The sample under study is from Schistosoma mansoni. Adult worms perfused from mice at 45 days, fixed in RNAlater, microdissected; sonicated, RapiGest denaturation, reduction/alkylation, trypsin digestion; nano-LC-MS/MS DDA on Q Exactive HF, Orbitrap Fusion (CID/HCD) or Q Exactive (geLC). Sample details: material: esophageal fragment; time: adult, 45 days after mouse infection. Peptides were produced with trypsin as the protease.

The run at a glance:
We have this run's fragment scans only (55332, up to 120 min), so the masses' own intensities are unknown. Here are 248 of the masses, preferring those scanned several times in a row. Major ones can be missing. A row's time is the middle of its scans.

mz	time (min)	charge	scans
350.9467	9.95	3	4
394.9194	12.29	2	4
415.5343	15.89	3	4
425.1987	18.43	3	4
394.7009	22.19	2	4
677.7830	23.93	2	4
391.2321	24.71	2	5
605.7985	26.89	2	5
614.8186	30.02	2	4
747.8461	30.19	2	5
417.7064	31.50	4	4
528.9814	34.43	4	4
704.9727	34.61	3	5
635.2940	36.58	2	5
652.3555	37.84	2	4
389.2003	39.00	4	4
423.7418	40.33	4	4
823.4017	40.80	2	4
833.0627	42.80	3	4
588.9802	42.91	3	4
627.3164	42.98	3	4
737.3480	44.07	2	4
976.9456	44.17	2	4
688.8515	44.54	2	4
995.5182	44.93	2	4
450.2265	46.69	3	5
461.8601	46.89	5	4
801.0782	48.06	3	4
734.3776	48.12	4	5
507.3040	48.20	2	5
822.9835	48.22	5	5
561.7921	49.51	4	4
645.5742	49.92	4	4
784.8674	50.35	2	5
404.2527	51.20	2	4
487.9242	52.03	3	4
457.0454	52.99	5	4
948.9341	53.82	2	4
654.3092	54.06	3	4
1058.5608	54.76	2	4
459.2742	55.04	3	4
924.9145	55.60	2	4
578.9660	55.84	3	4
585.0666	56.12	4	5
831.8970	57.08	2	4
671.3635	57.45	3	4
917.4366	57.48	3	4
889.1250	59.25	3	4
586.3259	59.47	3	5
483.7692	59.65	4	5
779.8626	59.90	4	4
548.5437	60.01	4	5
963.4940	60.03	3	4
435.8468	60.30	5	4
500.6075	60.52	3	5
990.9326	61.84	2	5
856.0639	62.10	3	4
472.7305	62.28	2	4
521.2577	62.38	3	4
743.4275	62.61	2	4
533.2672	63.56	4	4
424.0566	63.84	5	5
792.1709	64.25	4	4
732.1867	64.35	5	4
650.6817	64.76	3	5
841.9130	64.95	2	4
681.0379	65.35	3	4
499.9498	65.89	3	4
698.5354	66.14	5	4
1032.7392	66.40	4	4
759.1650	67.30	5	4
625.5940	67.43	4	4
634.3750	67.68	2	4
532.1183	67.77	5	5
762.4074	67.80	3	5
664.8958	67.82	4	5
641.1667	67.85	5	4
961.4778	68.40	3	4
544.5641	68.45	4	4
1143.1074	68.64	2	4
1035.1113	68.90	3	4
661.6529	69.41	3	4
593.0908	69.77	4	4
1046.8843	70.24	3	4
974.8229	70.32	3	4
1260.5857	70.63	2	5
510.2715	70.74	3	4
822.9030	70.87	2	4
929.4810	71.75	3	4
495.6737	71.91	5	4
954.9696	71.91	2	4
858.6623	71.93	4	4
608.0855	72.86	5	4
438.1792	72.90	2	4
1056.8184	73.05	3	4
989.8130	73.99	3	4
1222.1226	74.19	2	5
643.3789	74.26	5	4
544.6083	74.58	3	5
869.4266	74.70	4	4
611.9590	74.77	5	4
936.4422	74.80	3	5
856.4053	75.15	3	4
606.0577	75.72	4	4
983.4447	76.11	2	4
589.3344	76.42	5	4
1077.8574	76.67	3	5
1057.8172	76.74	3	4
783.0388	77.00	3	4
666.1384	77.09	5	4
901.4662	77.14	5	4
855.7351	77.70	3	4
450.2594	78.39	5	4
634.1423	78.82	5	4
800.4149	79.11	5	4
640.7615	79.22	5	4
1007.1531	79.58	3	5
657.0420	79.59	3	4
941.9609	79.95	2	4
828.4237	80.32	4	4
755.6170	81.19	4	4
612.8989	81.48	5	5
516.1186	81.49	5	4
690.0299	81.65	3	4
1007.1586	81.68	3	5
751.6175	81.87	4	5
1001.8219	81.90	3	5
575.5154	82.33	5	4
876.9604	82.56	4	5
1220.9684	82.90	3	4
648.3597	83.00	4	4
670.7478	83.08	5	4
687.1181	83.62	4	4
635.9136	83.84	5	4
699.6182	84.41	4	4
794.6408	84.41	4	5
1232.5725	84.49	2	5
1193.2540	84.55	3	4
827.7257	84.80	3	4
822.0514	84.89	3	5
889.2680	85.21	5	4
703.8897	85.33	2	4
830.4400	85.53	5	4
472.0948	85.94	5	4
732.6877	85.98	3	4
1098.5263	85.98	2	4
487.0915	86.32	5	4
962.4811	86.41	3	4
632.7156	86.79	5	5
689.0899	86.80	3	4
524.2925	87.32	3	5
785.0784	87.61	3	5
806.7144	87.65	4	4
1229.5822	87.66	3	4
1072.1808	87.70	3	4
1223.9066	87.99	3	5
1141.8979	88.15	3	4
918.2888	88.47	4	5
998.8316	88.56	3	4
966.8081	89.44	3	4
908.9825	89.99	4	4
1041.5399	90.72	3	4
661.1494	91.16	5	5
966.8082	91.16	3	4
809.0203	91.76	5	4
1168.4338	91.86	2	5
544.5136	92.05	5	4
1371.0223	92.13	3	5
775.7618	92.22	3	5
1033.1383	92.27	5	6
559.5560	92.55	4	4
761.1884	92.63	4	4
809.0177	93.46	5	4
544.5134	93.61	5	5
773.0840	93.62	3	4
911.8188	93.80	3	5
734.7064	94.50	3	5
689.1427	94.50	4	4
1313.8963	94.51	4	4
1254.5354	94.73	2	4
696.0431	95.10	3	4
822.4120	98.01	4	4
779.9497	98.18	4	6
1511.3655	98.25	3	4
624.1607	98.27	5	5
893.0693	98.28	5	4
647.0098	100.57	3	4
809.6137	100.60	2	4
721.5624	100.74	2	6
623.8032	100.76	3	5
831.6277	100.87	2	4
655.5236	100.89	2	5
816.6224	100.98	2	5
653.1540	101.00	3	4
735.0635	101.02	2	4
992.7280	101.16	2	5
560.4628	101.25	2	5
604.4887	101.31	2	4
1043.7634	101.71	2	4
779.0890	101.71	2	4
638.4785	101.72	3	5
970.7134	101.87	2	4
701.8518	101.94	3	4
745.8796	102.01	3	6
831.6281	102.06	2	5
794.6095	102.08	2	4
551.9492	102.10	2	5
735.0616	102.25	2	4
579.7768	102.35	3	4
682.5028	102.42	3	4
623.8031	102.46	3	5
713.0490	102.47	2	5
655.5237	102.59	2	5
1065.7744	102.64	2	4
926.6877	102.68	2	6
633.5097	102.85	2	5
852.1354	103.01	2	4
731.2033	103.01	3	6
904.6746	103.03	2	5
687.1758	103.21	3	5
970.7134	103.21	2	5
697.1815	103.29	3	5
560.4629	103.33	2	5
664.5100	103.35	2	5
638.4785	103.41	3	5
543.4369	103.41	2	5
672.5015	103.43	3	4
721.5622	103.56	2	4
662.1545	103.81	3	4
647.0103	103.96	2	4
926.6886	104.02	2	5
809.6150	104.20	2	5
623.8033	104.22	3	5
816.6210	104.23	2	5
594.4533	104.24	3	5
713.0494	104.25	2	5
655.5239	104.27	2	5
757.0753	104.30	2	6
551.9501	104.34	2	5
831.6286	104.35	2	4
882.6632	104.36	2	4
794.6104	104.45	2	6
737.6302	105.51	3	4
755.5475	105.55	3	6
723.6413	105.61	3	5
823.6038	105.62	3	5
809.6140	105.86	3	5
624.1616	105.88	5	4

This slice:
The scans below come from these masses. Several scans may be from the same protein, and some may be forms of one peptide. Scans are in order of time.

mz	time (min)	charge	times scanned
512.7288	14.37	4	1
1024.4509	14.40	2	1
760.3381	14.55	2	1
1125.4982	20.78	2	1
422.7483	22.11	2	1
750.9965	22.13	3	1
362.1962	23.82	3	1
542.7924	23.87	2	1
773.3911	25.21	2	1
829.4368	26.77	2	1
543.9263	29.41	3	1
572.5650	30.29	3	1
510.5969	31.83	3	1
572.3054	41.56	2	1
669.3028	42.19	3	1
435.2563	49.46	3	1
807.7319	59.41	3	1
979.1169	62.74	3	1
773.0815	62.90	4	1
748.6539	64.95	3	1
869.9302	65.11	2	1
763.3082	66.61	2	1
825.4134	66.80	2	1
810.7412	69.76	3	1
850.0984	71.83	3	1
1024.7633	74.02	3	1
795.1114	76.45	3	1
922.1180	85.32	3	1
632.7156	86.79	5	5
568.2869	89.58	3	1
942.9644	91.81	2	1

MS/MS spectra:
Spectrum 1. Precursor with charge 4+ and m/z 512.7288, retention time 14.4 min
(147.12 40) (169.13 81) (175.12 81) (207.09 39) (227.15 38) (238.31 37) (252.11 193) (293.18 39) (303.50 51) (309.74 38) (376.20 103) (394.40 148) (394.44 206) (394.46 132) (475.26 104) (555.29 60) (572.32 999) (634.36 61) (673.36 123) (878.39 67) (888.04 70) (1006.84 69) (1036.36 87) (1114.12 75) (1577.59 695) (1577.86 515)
Sequences that fit:
  HNQSNHQDNNDATPVNSR: 0.90
Source protein: PID domain-containing protein (G4LX29)
Explained peaks: 175.12 y1+ | 376.20 y3+ | 475.26 y4+ | 572.32 y5+ | 673.36 y6+ | 252.11 b2+ | 555.29 y5-NH3+

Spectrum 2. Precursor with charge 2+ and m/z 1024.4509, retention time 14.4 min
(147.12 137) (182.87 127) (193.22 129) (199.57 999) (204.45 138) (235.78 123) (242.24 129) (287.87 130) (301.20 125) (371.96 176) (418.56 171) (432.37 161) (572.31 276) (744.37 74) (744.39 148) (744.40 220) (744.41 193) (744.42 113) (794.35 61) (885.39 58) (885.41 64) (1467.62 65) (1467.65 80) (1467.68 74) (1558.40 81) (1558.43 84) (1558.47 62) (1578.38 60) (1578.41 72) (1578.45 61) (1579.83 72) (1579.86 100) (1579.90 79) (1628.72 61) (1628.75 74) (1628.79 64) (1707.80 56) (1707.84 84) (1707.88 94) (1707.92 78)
Sequences that fit:
  HNQSNHQDNNDATPVNSR: 0.60
Source protein: PID domain-containing protein (G4LX29), if the peptide is right
Explained peaks: 572.31 y5+ | 744.40 y7+ | 1467.65 y13+

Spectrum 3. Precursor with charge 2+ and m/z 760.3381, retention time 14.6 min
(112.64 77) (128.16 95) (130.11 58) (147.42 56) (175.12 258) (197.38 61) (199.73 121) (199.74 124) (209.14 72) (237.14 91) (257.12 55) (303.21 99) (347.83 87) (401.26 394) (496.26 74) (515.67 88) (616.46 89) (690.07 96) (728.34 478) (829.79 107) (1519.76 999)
Sequences that fit: unassigned

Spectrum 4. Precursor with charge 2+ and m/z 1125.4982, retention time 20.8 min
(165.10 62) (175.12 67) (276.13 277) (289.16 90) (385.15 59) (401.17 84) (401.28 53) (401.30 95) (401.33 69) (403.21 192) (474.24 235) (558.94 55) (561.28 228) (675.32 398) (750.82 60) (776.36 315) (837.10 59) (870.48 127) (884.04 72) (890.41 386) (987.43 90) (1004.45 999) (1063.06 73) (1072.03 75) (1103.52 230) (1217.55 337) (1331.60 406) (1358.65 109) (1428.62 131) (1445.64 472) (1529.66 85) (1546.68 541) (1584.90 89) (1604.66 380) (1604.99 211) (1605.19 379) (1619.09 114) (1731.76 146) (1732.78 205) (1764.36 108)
Sequences that fit:
  FQENGQTNNNVNNTNSANNR: 0.99
Source protein: Tegumental antigen (SmTAL7, I4EC26)
Explained peaks: 175.12 y1+ | 289.16 y2+ | 403.21 y3+ | 474.24 y4+ | 561.28 y5+ | 675.32 y6+ | 776.36 y7+ | 890.41 y8+ | 1004.45 y9+ | 1103.52 y10+ | 1217.55 y11+ | 1331.60 y12+ | 1445.64 y13+ | 1546.68 y14+ | 1731.76 y16+ | 276.13 b2+ | 987.43 y9-NH3+ | 1428.62 y13-NH3+ | 1529.66 y14-NH3+ | 1732.78 y16+ isotope

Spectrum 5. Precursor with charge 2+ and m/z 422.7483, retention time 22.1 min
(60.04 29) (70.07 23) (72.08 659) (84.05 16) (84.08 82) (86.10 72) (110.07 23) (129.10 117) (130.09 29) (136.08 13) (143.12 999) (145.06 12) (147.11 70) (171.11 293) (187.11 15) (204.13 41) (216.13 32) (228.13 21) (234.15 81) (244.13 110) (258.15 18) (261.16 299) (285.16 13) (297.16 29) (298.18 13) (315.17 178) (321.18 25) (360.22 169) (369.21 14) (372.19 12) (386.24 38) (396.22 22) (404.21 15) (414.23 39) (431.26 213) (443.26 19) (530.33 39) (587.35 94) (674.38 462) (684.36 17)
Sequences that fit:
  AVSGVAVGGK: 0.99
Source protein: SRP40_C domain-containing protein (A0A5K4EKH2)
Explained peaks: 147.11 y1+ | 204.13 y2+ | 261.16 y3+ | 360.22 y4+ | 431.26 y5+ | 216.13 y5++ | 530.33 y6+ | 587.35 y7+ | 674.38 y8+ | 171.11 b2+ | 258.15 b3+ | 315.17 b4+ | 414.23 b5+ | 129.10 y1-H2O+ | 130.09 y1-NH3+ | 187.11 y2-NH3+ | 244.13 y3-NH3+ | 297.16 b4-H2O+ | 396.22 b5-H2O+ | 143.12 a2+ | 386.24 a5+ | 145.06 int(SG) | 228.13 int(GVA) | 285.16 int(AVGG) | 60.04 S immonium | 72.08 V immonium | 84.08 K-NH3 immonium

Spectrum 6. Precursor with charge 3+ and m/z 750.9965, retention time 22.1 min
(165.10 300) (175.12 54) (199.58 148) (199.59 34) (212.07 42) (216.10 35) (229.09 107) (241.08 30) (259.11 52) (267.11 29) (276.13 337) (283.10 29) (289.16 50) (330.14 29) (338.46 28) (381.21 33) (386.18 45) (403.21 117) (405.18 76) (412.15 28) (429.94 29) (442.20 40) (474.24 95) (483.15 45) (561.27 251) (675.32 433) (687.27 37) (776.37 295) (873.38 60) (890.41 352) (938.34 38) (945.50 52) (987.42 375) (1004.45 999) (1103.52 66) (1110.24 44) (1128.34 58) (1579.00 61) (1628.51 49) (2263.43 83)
Compared with scan 4, this peptide measures about 0.99 Da heavier. Recurring here: scan 4's y3+, y4+, y5+, y6+, y7+, y8+, y9+ and y10+.
Sequences that fit:
  FQEN(deam)GQTNNNVNNTNSANNR: 0.60
  FQENGQTN(deam)NNVNNTNSANNR: 0.10
  FQENGQTNN(deam)NVNNTNSANNR: 0.05
  FQENGQTNNN(deam)VNNTNSANNR: 0.05
Source protein: Tegumental antigen (SmTAL7, I4EC26)
Explained peaks for the first candidate: 175.12 y1+ | 289.16 y2+ | 403.21 y3+ | 474.24 y4+ | 561.27 y5+ | 675.32 y6+ | 776.37 y7+ | 890.41 y8+ | 1004.45 y9+ | 1103.52 y10+ | 276.13 b2+ | 405.18 b3+ | 386.18 y3-NH3+ | 873.38 y8-NH3+ | 987.42 y9-NH3+ | 259.11 b2-NH3+ | 687.27 b6-H2O+ | 216.10 int(TN) | 229.09 int(NN) | 330.14 int(TNN) | 442.20 int(NNNV)

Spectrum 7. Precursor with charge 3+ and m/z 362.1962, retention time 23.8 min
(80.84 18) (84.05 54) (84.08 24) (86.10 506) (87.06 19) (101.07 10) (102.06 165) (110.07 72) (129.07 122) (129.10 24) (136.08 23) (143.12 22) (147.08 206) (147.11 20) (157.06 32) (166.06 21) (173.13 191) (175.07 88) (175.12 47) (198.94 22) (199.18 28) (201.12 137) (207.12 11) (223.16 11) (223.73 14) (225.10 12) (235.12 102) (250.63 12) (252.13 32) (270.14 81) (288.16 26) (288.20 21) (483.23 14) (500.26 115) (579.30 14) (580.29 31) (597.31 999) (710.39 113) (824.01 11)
Sequences that fit:
  SSSIIPHSTR: 0.95
Source protein: PID domain-containing protein (G4LX29)
Explained peaks: 175.12 y1+ | 500.26 y4+ | 250.63 y4++ | 597.31 y5+ | 710.39 y6+ | 175.07 b2+ | 483.23 y4-NH3+ | 579.30 y5-H2O+ | 580.29 y5-NH3+ | 157.06 b2-H2O+ | 147.08 a2+ | 173.13 int(SI-CO) | 201.12 int(SI) | 207.12 int(PH-CO) | 225.10 int(HS) | 235.12 int(PH) | 270.14 int(SSI-H2O) | 288.16 int(SSI) | 86.10 L/I immonium | 110.07 H immonium

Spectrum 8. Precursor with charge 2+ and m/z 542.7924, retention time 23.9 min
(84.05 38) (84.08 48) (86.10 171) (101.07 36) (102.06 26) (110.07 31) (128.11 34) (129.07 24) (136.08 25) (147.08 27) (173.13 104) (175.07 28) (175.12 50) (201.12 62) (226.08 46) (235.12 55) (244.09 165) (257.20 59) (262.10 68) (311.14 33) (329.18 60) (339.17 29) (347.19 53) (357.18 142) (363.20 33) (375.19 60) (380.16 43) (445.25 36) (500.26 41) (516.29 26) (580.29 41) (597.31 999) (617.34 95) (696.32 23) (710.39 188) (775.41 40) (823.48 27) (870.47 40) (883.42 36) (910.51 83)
The same neutral mass as scan 7, in a different charge state and at about the same time. The peaks in common include scan 7's b2+, y1+, y4+, y5+ and y6+.
Sequences that fit:
  SSSIIPHSTR: 0.99
Source protein: PID domain-containing protein (G4LX29)
Explained peaks: 175.12 y1+ | 363.20 y3+ | 500.26 y4+ | 597.31 y5+ | 710.39 y6+ | 823.48 y7+ | 910.51 y8+ | 175.07 b2+ | 262.10 b3+ | 375.19 b4+ | 580.29 y5-NH3+ | 244.09 b3-H2O+ | 357.18 b4-H2O+ | 147.08 a2+ | 347.19 a4+ | 173.13 int(SI-CO) | 201.12 int(SI) | 235.12 int(PH) | 86.10 L/I immonium | 110.07 H immonium

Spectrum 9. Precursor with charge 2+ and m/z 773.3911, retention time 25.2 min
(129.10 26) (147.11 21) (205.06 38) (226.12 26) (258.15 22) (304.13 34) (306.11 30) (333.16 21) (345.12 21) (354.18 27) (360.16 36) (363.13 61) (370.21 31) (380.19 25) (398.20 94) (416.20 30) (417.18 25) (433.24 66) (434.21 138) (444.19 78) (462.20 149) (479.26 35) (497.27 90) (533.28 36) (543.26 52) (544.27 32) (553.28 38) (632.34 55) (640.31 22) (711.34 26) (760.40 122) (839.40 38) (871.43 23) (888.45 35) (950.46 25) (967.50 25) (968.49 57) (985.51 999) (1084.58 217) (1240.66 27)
Sequences that fit:
  TGM(ox)GVVPQGAAQSAQK: 0.99
Source protein: SRP40_C domain-containing protein (A0A5K4EKH2)
Explained peaks: 147.11 y1+ | 433.24 y4+ | 632.34 y6+ | 760.40 y8+ | 888.45 y9+ | 985.51 y10+ | 1084.58 y11+ | 1240.66 y13+ | 306.11 b3+ | 363.13 b4+ | 462.20 b5+ | 129.10 y1-H2O+ | 258.15 y2-NH3+ | 544.27 y5-NH3+ | 871.43 y9-NH3+ | 967.50 y10-H2O+ | 968.49 y10-NH3+ | 345.12 b4-H2O+ | 398.20 b5-CH4SO+ | 444.19 b5-H2O+ | 497.27 b6-CH4SO+ | 543.26 b6-H2O+ | 434.21 a5+ | 205.06 int(GM(ox)) | 226.12 int(PQ) | 304.13 int(M(ox)GV) | 354.18 int(PQGA) | 553.28 int(PQGAAQ)

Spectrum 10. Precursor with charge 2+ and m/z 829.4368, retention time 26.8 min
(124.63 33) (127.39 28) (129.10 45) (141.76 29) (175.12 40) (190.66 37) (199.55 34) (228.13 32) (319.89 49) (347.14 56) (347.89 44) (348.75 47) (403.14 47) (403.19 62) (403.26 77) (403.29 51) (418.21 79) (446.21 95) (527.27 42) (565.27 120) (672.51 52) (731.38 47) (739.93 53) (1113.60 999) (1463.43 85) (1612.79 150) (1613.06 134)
Sequences that fit:
  TGMGVVPQGAAQSAQKK: 0.90
Source protein: SRP40_C domain-containing protein (A0A5K4EKH2)
Explained peaks: 403.26 y3+ | 1113.60 y11+ | 347.14 b4+ | 446.21 b5+ | 129.10 y1-H2O+ | 527.27 b6-H2O+ | 418.21 a5+

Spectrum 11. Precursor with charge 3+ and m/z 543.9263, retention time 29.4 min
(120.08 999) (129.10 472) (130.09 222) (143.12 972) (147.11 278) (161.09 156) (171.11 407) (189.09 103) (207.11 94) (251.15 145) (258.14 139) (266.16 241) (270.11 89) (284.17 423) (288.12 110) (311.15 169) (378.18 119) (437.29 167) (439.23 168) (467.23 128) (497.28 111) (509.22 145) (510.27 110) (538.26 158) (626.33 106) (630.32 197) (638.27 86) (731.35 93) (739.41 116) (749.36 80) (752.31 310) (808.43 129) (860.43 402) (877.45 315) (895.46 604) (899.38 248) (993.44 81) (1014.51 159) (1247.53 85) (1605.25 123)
Sequences that fit:
  VATDLHSS(ph)LENVHK: 0.95
Source protein: Tegumental antigen (SmTAL7, I4EC26)
Explained peaks: 147.11 y1+ | 284.17 y2+ | 497.28 y4+ | 626.33 y5+ | 739.41 y6+ | 993.44 y8+ | 171.11 b2+ | 1247.53 b11+ | 129.10 y1-H2O+ | 130.09 y1-NH3+ | 266.16 y2-H2O+ | 808.43 y7-H3PO4+ | 895.46 y8-H3PO4+ | 143.12 a2+ | 270.11 int(ATD-H2O) | 288.12 int(ATD) | 467.23 int(TDLH)

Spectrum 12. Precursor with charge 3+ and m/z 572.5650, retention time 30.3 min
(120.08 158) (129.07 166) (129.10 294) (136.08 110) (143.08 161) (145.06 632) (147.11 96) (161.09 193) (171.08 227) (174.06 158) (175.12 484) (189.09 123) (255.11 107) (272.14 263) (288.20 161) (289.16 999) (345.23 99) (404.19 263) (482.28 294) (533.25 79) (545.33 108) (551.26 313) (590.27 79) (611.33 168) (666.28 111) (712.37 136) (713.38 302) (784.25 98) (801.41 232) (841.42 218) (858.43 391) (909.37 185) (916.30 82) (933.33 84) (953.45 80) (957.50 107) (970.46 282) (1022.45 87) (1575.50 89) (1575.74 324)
Sequences that fit: unassigned

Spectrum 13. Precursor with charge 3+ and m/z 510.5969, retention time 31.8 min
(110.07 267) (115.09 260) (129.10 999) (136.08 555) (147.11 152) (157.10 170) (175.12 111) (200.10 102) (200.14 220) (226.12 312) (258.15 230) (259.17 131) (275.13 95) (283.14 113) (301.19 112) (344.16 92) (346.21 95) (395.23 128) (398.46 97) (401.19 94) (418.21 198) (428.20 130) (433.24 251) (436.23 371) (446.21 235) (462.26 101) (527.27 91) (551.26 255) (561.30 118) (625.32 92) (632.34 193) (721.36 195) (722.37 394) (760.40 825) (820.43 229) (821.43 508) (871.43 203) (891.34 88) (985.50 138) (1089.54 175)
Compared with scan 9, this peptide measures about 16.00 Da lighter. Shared peaks include that scan's y1+, y4+, y6+, y8+ and y10+. Moved by the same mass: that scan's b5+ to 446.21.
Sequences that fit:
  TGMGVVPQGAAQSAQK: 0.99
Source protein: SRP40_C domain-containing protein (A0A5K4EKH2)
Explained peaks: 147.11 y1+ | 346.21 y3+ | 433.24 y4+ | 561.30 y5+ | 632.34 y6+ | 760.40 y8+ | 985.50 y10+ | 446.21 b5+ | 129.10 y1-H2O+ | 258.15 y2-NH3+ | 871.43 y9-NH3+ | 428.20 b5-H2O+ | 527.27 b6-H2O+ | 418.21 a5+ | 200.10 int(GAA) | 283.14 int(PQG)

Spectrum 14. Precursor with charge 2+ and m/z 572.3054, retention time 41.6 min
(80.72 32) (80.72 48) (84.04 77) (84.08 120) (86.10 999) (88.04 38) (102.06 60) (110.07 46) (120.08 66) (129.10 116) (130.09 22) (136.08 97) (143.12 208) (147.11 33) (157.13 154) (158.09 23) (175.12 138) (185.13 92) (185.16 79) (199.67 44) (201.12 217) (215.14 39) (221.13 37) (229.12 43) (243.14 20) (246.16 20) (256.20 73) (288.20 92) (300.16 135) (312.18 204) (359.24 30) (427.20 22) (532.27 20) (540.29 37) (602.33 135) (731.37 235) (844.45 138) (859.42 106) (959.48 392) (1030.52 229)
Sequences that fit:
  IADIENEIAR: 0.99
Source protein: Putative developmentally regulated GTP-binding protein 2 (Drg 2) (G4VRN5)
Explained peaks: 175.12 y1+ | 246.16 y2+ | 359.24 y3+ | 602.33 y5+ | 731.37 y6+ | 844.45 y7+ | 959.48 y8+ | 1030.52 y9+ | 185.13 b2+ | 300.16 b3+ | 158.09 y1-NH3+ | 157.13 a2+ | 201.12 int(DI-CO) | 215.14 int(IE-CO) | 229.12 int(DI) | 243.14 int(IE) | 84.04 E-H2O immonium | 86.10 L/I immonium | 88.04 D immonium | 102.06 E immonium

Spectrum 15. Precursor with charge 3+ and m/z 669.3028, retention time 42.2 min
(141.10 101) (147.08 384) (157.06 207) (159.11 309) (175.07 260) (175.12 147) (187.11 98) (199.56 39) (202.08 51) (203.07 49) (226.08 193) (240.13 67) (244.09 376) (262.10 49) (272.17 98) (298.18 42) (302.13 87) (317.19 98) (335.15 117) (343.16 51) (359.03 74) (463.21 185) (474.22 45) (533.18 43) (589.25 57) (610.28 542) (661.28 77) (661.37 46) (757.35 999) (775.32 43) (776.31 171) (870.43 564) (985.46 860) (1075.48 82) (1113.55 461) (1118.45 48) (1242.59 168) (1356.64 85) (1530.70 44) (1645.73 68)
Sequences that fit:
  SSSVDSSNEKDIFFQC(cam)R: 0.99
Source protein: PID domain-containing protein (G4LX29)
Explained peaks: 175.12 y1+ | 335.15 y2+ | 463.21 y3+ | 610.28 y4+ | 757.35 y5+ | 870.43 y6+ | 985.46 y7+ | 1113.55 y8+ | 1242.59 y9+ | 1356.64 y10+ | 1530.70 y12+ | 1645.73 y13+ | 175.07 b2+ | 262.10 b3+ | 157.06 b2-H2O+ | 244.09 b3-H2O+ | 343.16 b4-H2O+ | 1118.45 b11-H2O+ | 147.08 a2+ | 159.11 int(SV-CO) | 187.11 int(SV) | 202.08 int(SN) | 203.07 int(DS) | 302.13 int(SVD)

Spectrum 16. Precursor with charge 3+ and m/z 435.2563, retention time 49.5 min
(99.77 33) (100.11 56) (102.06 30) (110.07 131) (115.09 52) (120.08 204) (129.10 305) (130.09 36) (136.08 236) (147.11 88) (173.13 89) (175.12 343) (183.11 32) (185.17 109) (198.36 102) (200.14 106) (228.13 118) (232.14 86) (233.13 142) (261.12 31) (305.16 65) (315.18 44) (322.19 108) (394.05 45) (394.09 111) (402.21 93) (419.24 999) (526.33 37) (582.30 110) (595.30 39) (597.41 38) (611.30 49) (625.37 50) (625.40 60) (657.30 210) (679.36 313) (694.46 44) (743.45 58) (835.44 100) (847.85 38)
Sequences that fit:
  INIKGVPYPFR: 0.99
Source protein: ESF1 domain-containing protein (A0A5K4FFU6)
Explained peaks: 175.12 y1+ | 322.19 y2+ | 419.24 y3+ | 582.30 y4+ | 679.36 y5+ | 835.44 y7+ | 228.13 b2+ | 526.33 b5+ | 625.40 b6+ | 305.16 y2-NH3+ | 402.21 y3-NH3+ | 200.14 a2+ | 597.41 a6+ | 233.13 int(PY-CO) | 261.12 int(PY) | 120.08 F immonium | 136.08 Y immonium

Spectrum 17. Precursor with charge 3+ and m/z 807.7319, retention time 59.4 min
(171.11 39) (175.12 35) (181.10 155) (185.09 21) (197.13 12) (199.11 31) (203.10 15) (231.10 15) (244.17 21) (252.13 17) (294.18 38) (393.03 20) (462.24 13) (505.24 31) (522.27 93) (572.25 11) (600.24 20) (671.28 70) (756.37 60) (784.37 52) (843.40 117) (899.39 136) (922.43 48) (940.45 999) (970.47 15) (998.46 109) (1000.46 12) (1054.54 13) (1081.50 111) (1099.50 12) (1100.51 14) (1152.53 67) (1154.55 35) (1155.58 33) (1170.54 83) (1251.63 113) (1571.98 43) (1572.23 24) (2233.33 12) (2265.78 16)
Sequences that fit:
  TETMHALDVTAPTLPSSFPSYR: 0.99
Source protein: Rna-binding protein 12 (Sh3/ww domain anchor protein in the nucleus) (Swan), putative (G4LZ44)
Explained peaks: 175.12 y1+ | 522.27 y4+ | 756.37 y6+ | 843.40 y7+ | 940.45 y8+ | 1251.63 y11+ | 231.10 b2+ | 600.24 b5+ | 671.28 b6+ | 784.37 b7+ | 899.39 b8+ | 998.46 b9+ | 1099.50 b10+ | 1170.54 b11+ | 505.24 y4-NH3+ | 922.43 y8-H2O+ | 1081.50 b10-H2O+ | 1152.53 b11-H2O+ | 203.10 a2+ | 572.25 a5+ | 970.47 a9+ | 171.11 int(PT-CO) | 181.10 int(PT-H2O) | 185.09 int(PS) | 199.11 int(PT)

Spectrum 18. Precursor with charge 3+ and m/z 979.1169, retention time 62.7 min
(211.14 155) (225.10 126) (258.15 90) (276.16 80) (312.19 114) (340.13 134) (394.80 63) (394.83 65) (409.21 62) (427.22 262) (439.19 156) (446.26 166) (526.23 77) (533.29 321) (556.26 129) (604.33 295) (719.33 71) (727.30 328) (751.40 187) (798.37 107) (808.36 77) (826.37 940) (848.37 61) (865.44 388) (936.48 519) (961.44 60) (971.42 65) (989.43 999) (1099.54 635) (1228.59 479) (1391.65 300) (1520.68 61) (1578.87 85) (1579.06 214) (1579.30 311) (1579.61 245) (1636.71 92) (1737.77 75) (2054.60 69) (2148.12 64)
Sequences that fit:
  SHDVSSNVYPLTDEYEYANFASGLEK: 0.99
Source protein: Protein FAM98B (A0A5K4FBT7)
Explained peaks: 276.16 y2+ | 446.26 y4+ | 533.29 y5+ | 604.33 y6+ | 751.40 y7+ | 865.44 y8+ | 936.48 y9+ | 1099.54 y10+ | 1228.59 y11+ | 1391.65 y12+ | 1520.68 y13+ | 225.10 b2+ | 340.13 b3+ | 439.19 b4+ | 526.23 b5+ | 727.30 b7+ | 826.37 b8+ | 989.43 b9+ | 258.15 y2-H2O+ | 808.36 b8-H2O+ | 971.42 b9-H2O+ | 798.37 a8+ | 961.44 a9+ | 211.14 int(PL) | 312.19 int(PLT) | 427.22 int(PLTD) | 556.26 int(PLTDE) | 719.33 int(PLTDEY)

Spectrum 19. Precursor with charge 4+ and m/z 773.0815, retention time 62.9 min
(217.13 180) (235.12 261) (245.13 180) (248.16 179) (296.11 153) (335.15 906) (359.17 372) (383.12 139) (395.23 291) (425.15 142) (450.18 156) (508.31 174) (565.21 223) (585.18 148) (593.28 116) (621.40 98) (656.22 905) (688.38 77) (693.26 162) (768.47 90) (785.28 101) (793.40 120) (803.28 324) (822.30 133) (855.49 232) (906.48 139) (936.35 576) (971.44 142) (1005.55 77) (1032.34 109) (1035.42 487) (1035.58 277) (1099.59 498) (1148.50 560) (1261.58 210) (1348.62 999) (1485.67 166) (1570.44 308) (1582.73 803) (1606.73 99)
Sequences that fit:
  C(cam)YTC(cam)AFC(cam)SVPFNPHSLLVNEQDDC(cam)R: 0.99
Source protein: ESF1 domain-containing protein (A0A5K4FFU6)
Explained peaks: 335.15 y2+ | 450.18 y3+ | 565.21 y4+ | 693.26 y5+ | 822.30 y6+ | 936.35 y7+ | 1035.42 y8+ | 1148.50 y9+ | 1261.58 y10+ | 1348.62 y11+ | 1485.67 y12+ | 1582.73 y13+ | 425.15 b3+ | 585.18 b4+ | 656.22 b5+ | 803.28 b6+ | 785.28 b6-H2O+ | 1032.34 b8-H2O+ | 296.11 a2+ | 217.13 int(PF-CO) | 235.12 int(PH) | 245.13 int(PF) | 359.17 int(PFN) | 593.28 int(PFNPH)
Probably co-isolated: ESDNPM(ox)SFLLFTK (2+), giving 248.16 y2+ | 395.23 y3+ | 508.31 y4+ | 621.40 y5+ | 768.47 y6+ | 855.49 y7+ | 1099.59 y9+

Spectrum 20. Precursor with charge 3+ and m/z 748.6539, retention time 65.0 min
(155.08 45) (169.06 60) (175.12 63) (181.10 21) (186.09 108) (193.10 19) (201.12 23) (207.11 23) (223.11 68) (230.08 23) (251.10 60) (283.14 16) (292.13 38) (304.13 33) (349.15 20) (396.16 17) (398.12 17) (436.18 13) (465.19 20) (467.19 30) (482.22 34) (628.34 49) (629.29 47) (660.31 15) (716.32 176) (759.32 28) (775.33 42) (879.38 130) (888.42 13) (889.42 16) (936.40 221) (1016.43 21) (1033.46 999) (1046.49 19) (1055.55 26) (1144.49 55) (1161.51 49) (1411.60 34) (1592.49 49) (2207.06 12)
Sequences that fit:
  GQYSSFYSYQPGYSFC(cam)FR: 0.99
Source protein: Tegumental antigen (SmTAL7, I4EC26)
Explained peaks: 175.12 y1+ | 482.22 y3+ | 629.29 y4+ | 716.32 y5+ | 879.38 y6+ | 936.40 y7+ | 1033.46 y8+ | 1161.51 y9+ | 1411.60 y11+ | 186.09 b2+ | 349.15 b3+ | 436.18 b4+ | 465.19 y3-NH3+ | 1016.43 y8-NH3+ | 1144.49 y9-NH3+ | 169.06 b2-NH3+ | 155.08 int(PG) | 223.11 int(YS-CO) | 251.10 int(YS) | 292.13 int(QY)

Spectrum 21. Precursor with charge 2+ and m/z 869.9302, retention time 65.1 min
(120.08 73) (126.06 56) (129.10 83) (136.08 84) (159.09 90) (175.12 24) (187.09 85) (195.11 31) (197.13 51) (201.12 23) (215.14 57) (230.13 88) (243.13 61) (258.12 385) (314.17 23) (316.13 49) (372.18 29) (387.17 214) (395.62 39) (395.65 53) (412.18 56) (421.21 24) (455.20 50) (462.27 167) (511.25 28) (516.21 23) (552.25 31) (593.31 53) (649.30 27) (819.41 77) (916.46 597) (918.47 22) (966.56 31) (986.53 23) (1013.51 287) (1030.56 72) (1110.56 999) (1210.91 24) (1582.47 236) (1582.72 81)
Sequences that fit:
  AWELEPPPPEMPAFK: 0.99
Source protein: Protein FAM98B (A0A5K4FBT7)
Explained peaks: 462.27 y4+ | 593.31 y5+ | 819.41 y7+ | 916.46 y8+ | 1013.51 y9+ | 1110.56 y10+ | 258.12 b2+ | 387.17 b3+ | 129.10 y1-H2O+ | 230.13 a2+ | 195.11 int(PP) | 215.14 int(EL-CO) | 243.13 int(EL) | 316.13 int(WE) | 372.18 int(ELE) | 421.21 int(EPPP) | 455.20 int(PPEM) | 552.25 int(PPPEM) | 649.30 int(PPPPEM) | 120.08 F immonium | 159.09 W immonium

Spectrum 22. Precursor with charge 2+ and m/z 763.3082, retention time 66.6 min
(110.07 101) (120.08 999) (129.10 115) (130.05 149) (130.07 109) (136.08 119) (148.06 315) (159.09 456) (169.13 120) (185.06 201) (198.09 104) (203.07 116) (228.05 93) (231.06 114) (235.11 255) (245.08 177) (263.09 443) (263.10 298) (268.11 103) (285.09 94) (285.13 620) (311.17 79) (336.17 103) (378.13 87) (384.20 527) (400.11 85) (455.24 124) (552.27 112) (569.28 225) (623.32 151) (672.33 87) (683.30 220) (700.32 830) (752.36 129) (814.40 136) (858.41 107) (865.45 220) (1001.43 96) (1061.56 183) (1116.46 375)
Sequences that fit: no confident match

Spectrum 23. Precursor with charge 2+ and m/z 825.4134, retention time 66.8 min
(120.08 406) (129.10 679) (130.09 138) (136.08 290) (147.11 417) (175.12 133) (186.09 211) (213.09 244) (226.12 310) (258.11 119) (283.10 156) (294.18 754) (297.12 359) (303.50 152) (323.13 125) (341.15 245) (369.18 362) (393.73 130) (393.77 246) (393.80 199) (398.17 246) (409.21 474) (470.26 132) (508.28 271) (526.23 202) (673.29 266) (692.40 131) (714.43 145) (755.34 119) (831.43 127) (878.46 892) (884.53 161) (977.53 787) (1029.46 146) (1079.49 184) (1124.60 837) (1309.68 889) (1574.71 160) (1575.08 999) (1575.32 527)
Sequences that fit:
  DPQGQFVGEALVDFK: 0.99
Source protein: Rna-binding protein 12 (Sh3/ww domain anchor protein in the nucleus) (Swan), putative (G4LZ44)
Explained peaks: 147.11 y1+ | 294.18 y2+ | 409.21 y3+ | 508.28 y4+ | 692.40 y6+ | 878.46 y8+ | 977.53 y9+ | 1124.60 y10+ | 1309.68 y12+ | 213.09 b2+ | 341.15 b3+ | 398.17 b4+ | 526.23 b5+ | 673.29 b6+ | 1029.46 b10+ | 129.10 y1-H2O+ | 130.09 y1-NH3+ | 323.13 b3-H2O+ | 755.34 b7-NH3+ | 186.09 int(QG) | 226.12 int(PQ) | 258.11 int(GEA) | 120.08 F immonium

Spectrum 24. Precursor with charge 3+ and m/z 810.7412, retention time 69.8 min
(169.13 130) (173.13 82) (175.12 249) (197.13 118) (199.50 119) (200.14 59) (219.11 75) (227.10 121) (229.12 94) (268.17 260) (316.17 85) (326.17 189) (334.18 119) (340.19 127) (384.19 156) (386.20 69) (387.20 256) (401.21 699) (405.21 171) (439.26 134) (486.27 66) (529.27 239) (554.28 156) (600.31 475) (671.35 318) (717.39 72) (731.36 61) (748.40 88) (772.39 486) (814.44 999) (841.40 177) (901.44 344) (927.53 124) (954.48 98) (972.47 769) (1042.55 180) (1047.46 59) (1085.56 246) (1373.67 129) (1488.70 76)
Sequences that fit:
  VSVFAPVELDSEALAETAAQPER selected as M+1: 0.90
Source protein: a variant or close relative of ZU5 domain-containing protein (A0A5K4FE98)
Explained peaks: 175.12 y1+ | 401.21 y3+ | 529.27 y4+ | 600.31 y5+ | 671.35 y6+ | 772.39 y7+ | 901.44 y8+ | 972.47 y9+ | 1085.56 y10+ | 384.19 y3-NH3+ | 268.17 b3-H2O+ | 486.27 b5-H2O+ | 169.13 int(PV-CO) | 197.13 int(PV) | 219.11 int(FA) | 227.10 int(PE) | 229.12 int(VE) | 316.17 int(FAP) | 326.17 int(PVE) | 334.18 int(SVF) | 405.21 int(SVFA) | 439.26 int(PVEL) | 554.28 int(PVELD)

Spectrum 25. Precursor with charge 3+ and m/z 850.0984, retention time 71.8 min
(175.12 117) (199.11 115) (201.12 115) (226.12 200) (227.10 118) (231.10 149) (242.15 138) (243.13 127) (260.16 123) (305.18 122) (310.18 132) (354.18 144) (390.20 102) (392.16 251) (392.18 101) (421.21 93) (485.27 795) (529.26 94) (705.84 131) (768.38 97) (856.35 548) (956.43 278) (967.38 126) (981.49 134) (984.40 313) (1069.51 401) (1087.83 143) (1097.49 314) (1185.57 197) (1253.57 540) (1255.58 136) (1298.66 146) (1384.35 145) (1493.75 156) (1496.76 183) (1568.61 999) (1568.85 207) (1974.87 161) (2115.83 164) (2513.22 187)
Sequences that fit:
  TEQEKNPEILLGVLQC(cam)FDESAK: 0.90
Source protein: non-specific serine/threonine protein kinase (A0A3Q0KR59)
Explained peaks: 305.18 y3+ | 856.35 y7+ | 984.40 y8+ | 1097.49 y9+ | 1253.57 y11+ | 231.10 b2+ | 956.43 b8+ | 1069.51 b9+ | 201.12 y2-NH3+ | 967.38 y8-NH3+
Probably co-isolated: LKLGEVVTTIPTIGFNVETVEYK (3+), giving 310.18 y2+ | 768.38 y6+ | 981.49 y8+ | 1185.57 y10+ | 1298.66 y11+ | 1496.76 y13+

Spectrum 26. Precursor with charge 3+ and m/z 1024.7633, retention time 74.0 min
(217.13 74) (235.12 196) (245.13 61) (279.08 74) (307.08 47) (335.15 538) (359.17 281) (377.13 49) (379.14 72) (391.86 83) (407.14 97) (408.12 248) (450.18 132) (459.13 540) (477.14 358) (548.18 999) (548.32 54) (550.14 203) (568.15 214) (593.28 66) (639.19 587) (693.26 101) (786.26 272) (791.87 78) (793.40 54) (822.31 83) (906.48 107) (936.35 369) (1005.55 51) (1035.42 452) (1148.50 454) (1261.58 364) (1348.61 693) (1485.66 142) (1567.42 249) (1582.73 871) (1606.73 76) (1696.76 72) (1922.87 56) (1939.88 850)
Relative to scan 19, this peptide measures about 17.03 Da lighter. Shared peaks include that scan's y6+, y7+, y8+, y9+, y10+, y11+, y12+ and y13+. Shifted by that mass: scan 19's b3+ to 408.12, b4+ to 568.15, b5+ to 639.19, b6+ to 786.26.
Sequences that fit:
  C(pyrocam)YTC(cam)AFC(cam)SVPFNPHSLLVNEQDDC(cam)R: 0.75
Source protein: ESF1 domain-containing protein (A0A5K4FFU6), if the peptide is right
Explained peaks: 335.15 y2+ | 450.18 y3+ | 693.26 y5+ | 822.31 y6+ | 936.35 y7+ | 1035.42 y8+ | 1148.50 y9+ | 1261.58 y10+ | 1348.61 y11+ | 1485.66 y12+ | 1582.73 y13+ | 791.87 y13++ | 1696.76 y14+ | 307.08 b2+ | 408.12 b3+ | 568.15 b4+ | 639.19 b5+ | 786.26 b6+ | 548.18 y4-NH3+ | 1922.87 y16-H2O+ | 550.14 b4-H2O+ | 279.08 a2+ | 217.13 int(PF-CO) | 235.12 int(PH) | 245.13 int(PF) | 359.17 int(PFN) | 379.14 int(C(cam)AF) | 548.32 int(PHSLL) | 593.28 int(PFNPH)

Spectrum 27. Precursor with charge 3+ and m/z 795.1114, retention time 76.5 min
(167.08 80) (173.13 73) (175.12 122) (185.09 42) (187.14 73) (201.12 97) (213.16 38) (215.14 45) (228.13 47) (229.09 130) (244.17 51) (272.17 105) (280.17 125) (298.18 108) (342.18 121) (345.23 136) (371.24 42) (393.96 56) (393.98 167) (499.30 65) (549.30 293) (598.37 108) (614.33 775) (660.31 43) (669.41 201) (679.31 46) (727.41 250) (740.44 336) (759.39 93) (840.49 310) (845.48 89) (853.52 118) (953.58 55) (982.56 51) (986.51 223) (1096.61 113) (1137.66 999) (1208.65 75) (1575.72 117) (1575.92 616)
Sequences that fit:
  TVKDSEVLNLFPSILIPGDAVR: 0.99
Source protein: Rna-binding protein 12 (Sh3/ww domain anchor protein in the nucleus) (Swan), putative (G4LZ44)
Explained peaks: 175.12 y1+ | 345.23 y3+ | 614.33 y6+ | 727.41 y7+ | 840.49 y8+ | 953.58 y9+ | 1137.66 y11+ | 201.12 b2+ | 660.31 b6+ | 759.39 b7+ | 986.51 b9+ | 1096.61 b21-NH3++ | 173.13 a2+ | 167.08 int(PS-H2O) | 185.09 int(PS) | 213.16 int(VL) | 228.13 int(LN) | 280.17 int(PSI-H2O) | 298.18 int(PSI)

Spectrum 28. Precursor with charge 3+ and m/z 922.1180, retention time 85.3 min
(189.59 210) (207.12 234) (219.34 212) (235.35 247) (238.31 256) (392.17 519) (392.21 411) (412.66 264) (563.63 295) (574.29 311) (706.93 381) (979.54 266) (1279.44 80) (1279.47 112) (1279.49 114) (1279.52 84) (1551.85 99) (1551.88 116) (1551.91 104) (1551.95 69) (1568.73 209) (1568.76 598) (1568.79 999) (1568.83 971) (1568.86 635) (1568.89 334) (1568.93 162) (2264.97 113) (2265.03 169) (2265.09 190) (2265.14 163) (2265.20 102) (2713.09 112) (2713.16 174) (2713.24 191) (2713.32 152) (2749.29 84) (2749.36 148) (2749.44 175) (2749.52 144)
Sequences that fit: unknown

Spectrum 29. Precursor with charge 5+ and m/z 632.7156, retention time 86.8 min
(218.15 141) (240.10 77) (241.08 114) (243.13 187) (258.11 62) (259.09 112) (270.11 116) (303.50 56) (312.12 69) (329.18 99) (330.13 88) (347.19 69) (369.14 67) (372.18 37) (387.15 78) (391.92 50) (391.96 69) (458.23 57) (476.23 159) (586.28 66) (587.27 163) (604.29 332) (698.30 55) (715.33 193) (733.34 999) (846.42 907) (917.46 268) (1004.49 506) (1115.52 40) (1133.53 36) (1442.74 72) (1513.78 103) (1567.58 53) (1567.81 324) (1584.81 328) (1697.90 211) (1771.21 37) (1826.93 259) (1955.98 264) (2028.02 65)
Sequences that fit: unidentified

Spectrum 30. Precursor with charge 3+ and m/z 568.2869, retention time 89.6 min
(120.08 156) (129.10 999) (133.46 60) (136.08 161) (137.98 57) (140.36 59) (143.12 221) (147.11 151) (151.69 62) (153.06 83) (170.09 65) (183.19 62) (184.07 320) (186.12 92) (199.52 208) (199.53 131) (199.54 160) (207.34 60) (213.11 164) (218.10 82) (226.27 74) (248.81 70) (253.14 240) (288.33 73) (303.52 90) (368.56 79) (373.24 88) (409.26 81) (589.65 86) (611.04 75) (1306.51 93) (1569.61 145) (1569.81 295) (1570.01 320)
Sequences that fit: unassigned

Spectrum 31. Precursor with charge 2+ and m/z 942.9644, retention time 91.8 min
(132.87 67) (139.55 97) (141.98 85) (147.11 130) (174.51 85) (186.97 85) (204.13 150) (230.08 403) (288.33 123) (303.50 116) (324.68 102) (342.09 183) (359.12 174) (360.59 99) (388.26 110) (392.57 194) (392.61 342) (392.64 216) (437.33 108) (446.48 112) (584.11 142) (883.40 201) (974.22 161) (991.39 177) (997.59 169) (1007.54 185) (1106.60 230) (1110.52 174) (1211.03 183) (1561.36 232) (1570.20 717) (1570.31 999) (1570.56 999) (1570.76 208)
Sequences that fit:
  DNEFSSVVSDLVFELGK: 0.90
Source protein: Protein FAM98B (A0A5K4FBT7)
Explained peaks: 204.13 y2+ | 1007.54 y9+ | 1106.60 y10+ | 230.08 b2+ | 359.12 b3+ | 342.09 b3-NH3+

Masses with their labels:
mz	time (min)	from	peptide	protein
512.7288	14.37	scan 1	HNQSNHQDNNDATPVNSR	PID domain-containing protein (G4LX29)
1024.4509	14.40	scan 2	HNQSNHQDNNDATPVNSR (uncertain)	PID domain-containing protein (G4LX29), if the peptide is right
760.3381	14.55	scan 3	not assigned	-
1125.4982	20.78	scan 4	FQENGQTNNNVNNTNSANNR	SmTAL7
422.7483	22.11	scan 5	AVSGVAVGGK	SRP40_C domain-containing protein (A0A5K4EKH2)
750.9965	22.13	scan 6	FQEN(deam)GQTNNNVNNTNSANNR (uncertain)	SmTAL7
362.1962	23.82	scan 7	SSSIIPHSTR	PID domain-containing protein (G4LX29)
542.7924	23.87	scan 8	SSSIIPHSTR	PID domain-containing protein (G4LX29)
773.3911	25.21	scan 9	TGM(ox)GVVPQGAAQSAQK	SRP40_C domain-containing protein (A0A5K4EKH2)
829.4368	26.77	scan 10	TGMGVVPQGAAQSAQKK	SRP40_C domain-containing protein (A0A5K4EKH2)
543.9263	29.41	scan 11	VATDLHSS(ph)LENVHK	SmTAL7
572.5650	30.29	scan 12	not assigned	-
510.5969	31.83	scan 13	TGMGVVPQGAAQSAQK	SRP40_C domain-containing protein (A0A5K4EKH2)
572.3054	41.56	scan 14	IADIENEIAR	Putative developmentally regulated GTP-binding protein 2 (Drg 2) (G4VRN5)
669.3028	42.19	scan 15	SSSVDSSNEKDIFFQC(cam)R	PID domain-containing protein (G4LX29)
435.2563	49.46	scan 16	INIKGVPYPFR	ESF1 domain-containing protein (A0A5K4FFU6)
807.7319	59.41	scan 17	TETMHALDVTAPTLPSSFPSYR	Rna-binding protein 12 (Sh3/ww domain anchor protein in the nucleus) (Swan), putative (G4LZ44)
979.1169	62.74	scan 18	SHDVSSNVYPLTDEYEYANFASGLEK	Protein FAM98B (A0A5K4FBT7)
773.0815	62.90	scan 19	C(cam)YTC(cam)AFC(cam)SVPFNPHSLLVNEQDDC(cam)R	ESF1 domain-containing protein (A0A5K4FFU6)
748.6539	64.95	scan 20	GQYSSFYSYQPGYSFC(cam)FR	SmTAL7
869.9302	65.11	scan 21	AWELEPPPPEMPAFK	Protein FAM98B (A0A5K4FBT7)
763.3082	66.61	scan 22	not assigned	-
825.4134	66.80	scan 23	DPQGQFVGEALVDFK	Rna-binding protein 12 (Sh3/ww domain anchor protein in the nucleus) (Swan), putative (G4LZ44)
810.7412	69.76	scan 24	VSVFAPVELDSEALAETAAQPER selected as M+1	a variant or close relative of ZU5 domain-containing protein (A0A5K4FE98)
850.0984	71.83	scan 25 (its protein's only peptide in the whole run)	TEQEKNPEILLGVLQC(cam)FDESAK	non-specific serine/threonine protein kinase (A0A3Q0KR59) (rests on one peptide)
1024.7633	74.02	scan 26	C(pyrocam)YTC(cam)AFC(cam)SVPFNPHSLLVNEQDDC(cam)R (uncertain)	ESF1 domain-containing protein (A0A5K4FFU6), if the peptide is right
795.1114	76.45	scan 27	TVKDSEVLNLFPSILIPGDAVR	Rna-binding protein 12 (Sh3/ww domain anchor protein in the nucleus) (Swan), putative (G4LZ44)
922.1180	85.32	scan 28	not assigned	-
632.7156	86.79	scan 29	not assigned	-
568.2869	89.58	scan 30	not assigned	-
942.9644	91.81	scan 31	DNEFSSVVSDLVFELGK	Protein FAM98B (A0A5K4FBT7)

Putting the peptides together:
- Scans 1, 7, 8 and 15: 3 peptides of PID domain-containing protein (G4LX29). These scans cover residues 7-23, 72-81 and 280-297 of its 369 residues. Scan 2 may belong here too.
- Scans 4, 6, 11 and 20: 3 peptides of Tegumental antigen (SmTAL7, I4EC26). These scans cover residues 84-117 and 184-201 of its 215 residues.
- Scans 5, 9, 10 and 13: 3 peptides of SRP40_C domain-containing protein (A0A5K4EKH2). These scans cover residues 51-60 and 97-113 of its 604 residues.
- Scans 16 and 19: 2 peptides of ESF1 domain-containing protein (A0A5K4FFU6). These scans cover residues 28-52 and 57-67 of its 95 residues. Scan 26 may belong here too.
- Scans 17, 23 and 27: 3 peptides of Rna-binding protein 12 (Sh3/ww domain anchor protein in the nucleus) (Swan), putative (G4LZ44). These scans cover residues 108-129, 656-677 and 879-893 of its 923 residues.
- Scans 18, 21 and 31: 3 peptides of Protein FAM98B (A0A5K4FBT7). These scans cover residues 29-71 and 339-353 of its 500 residues.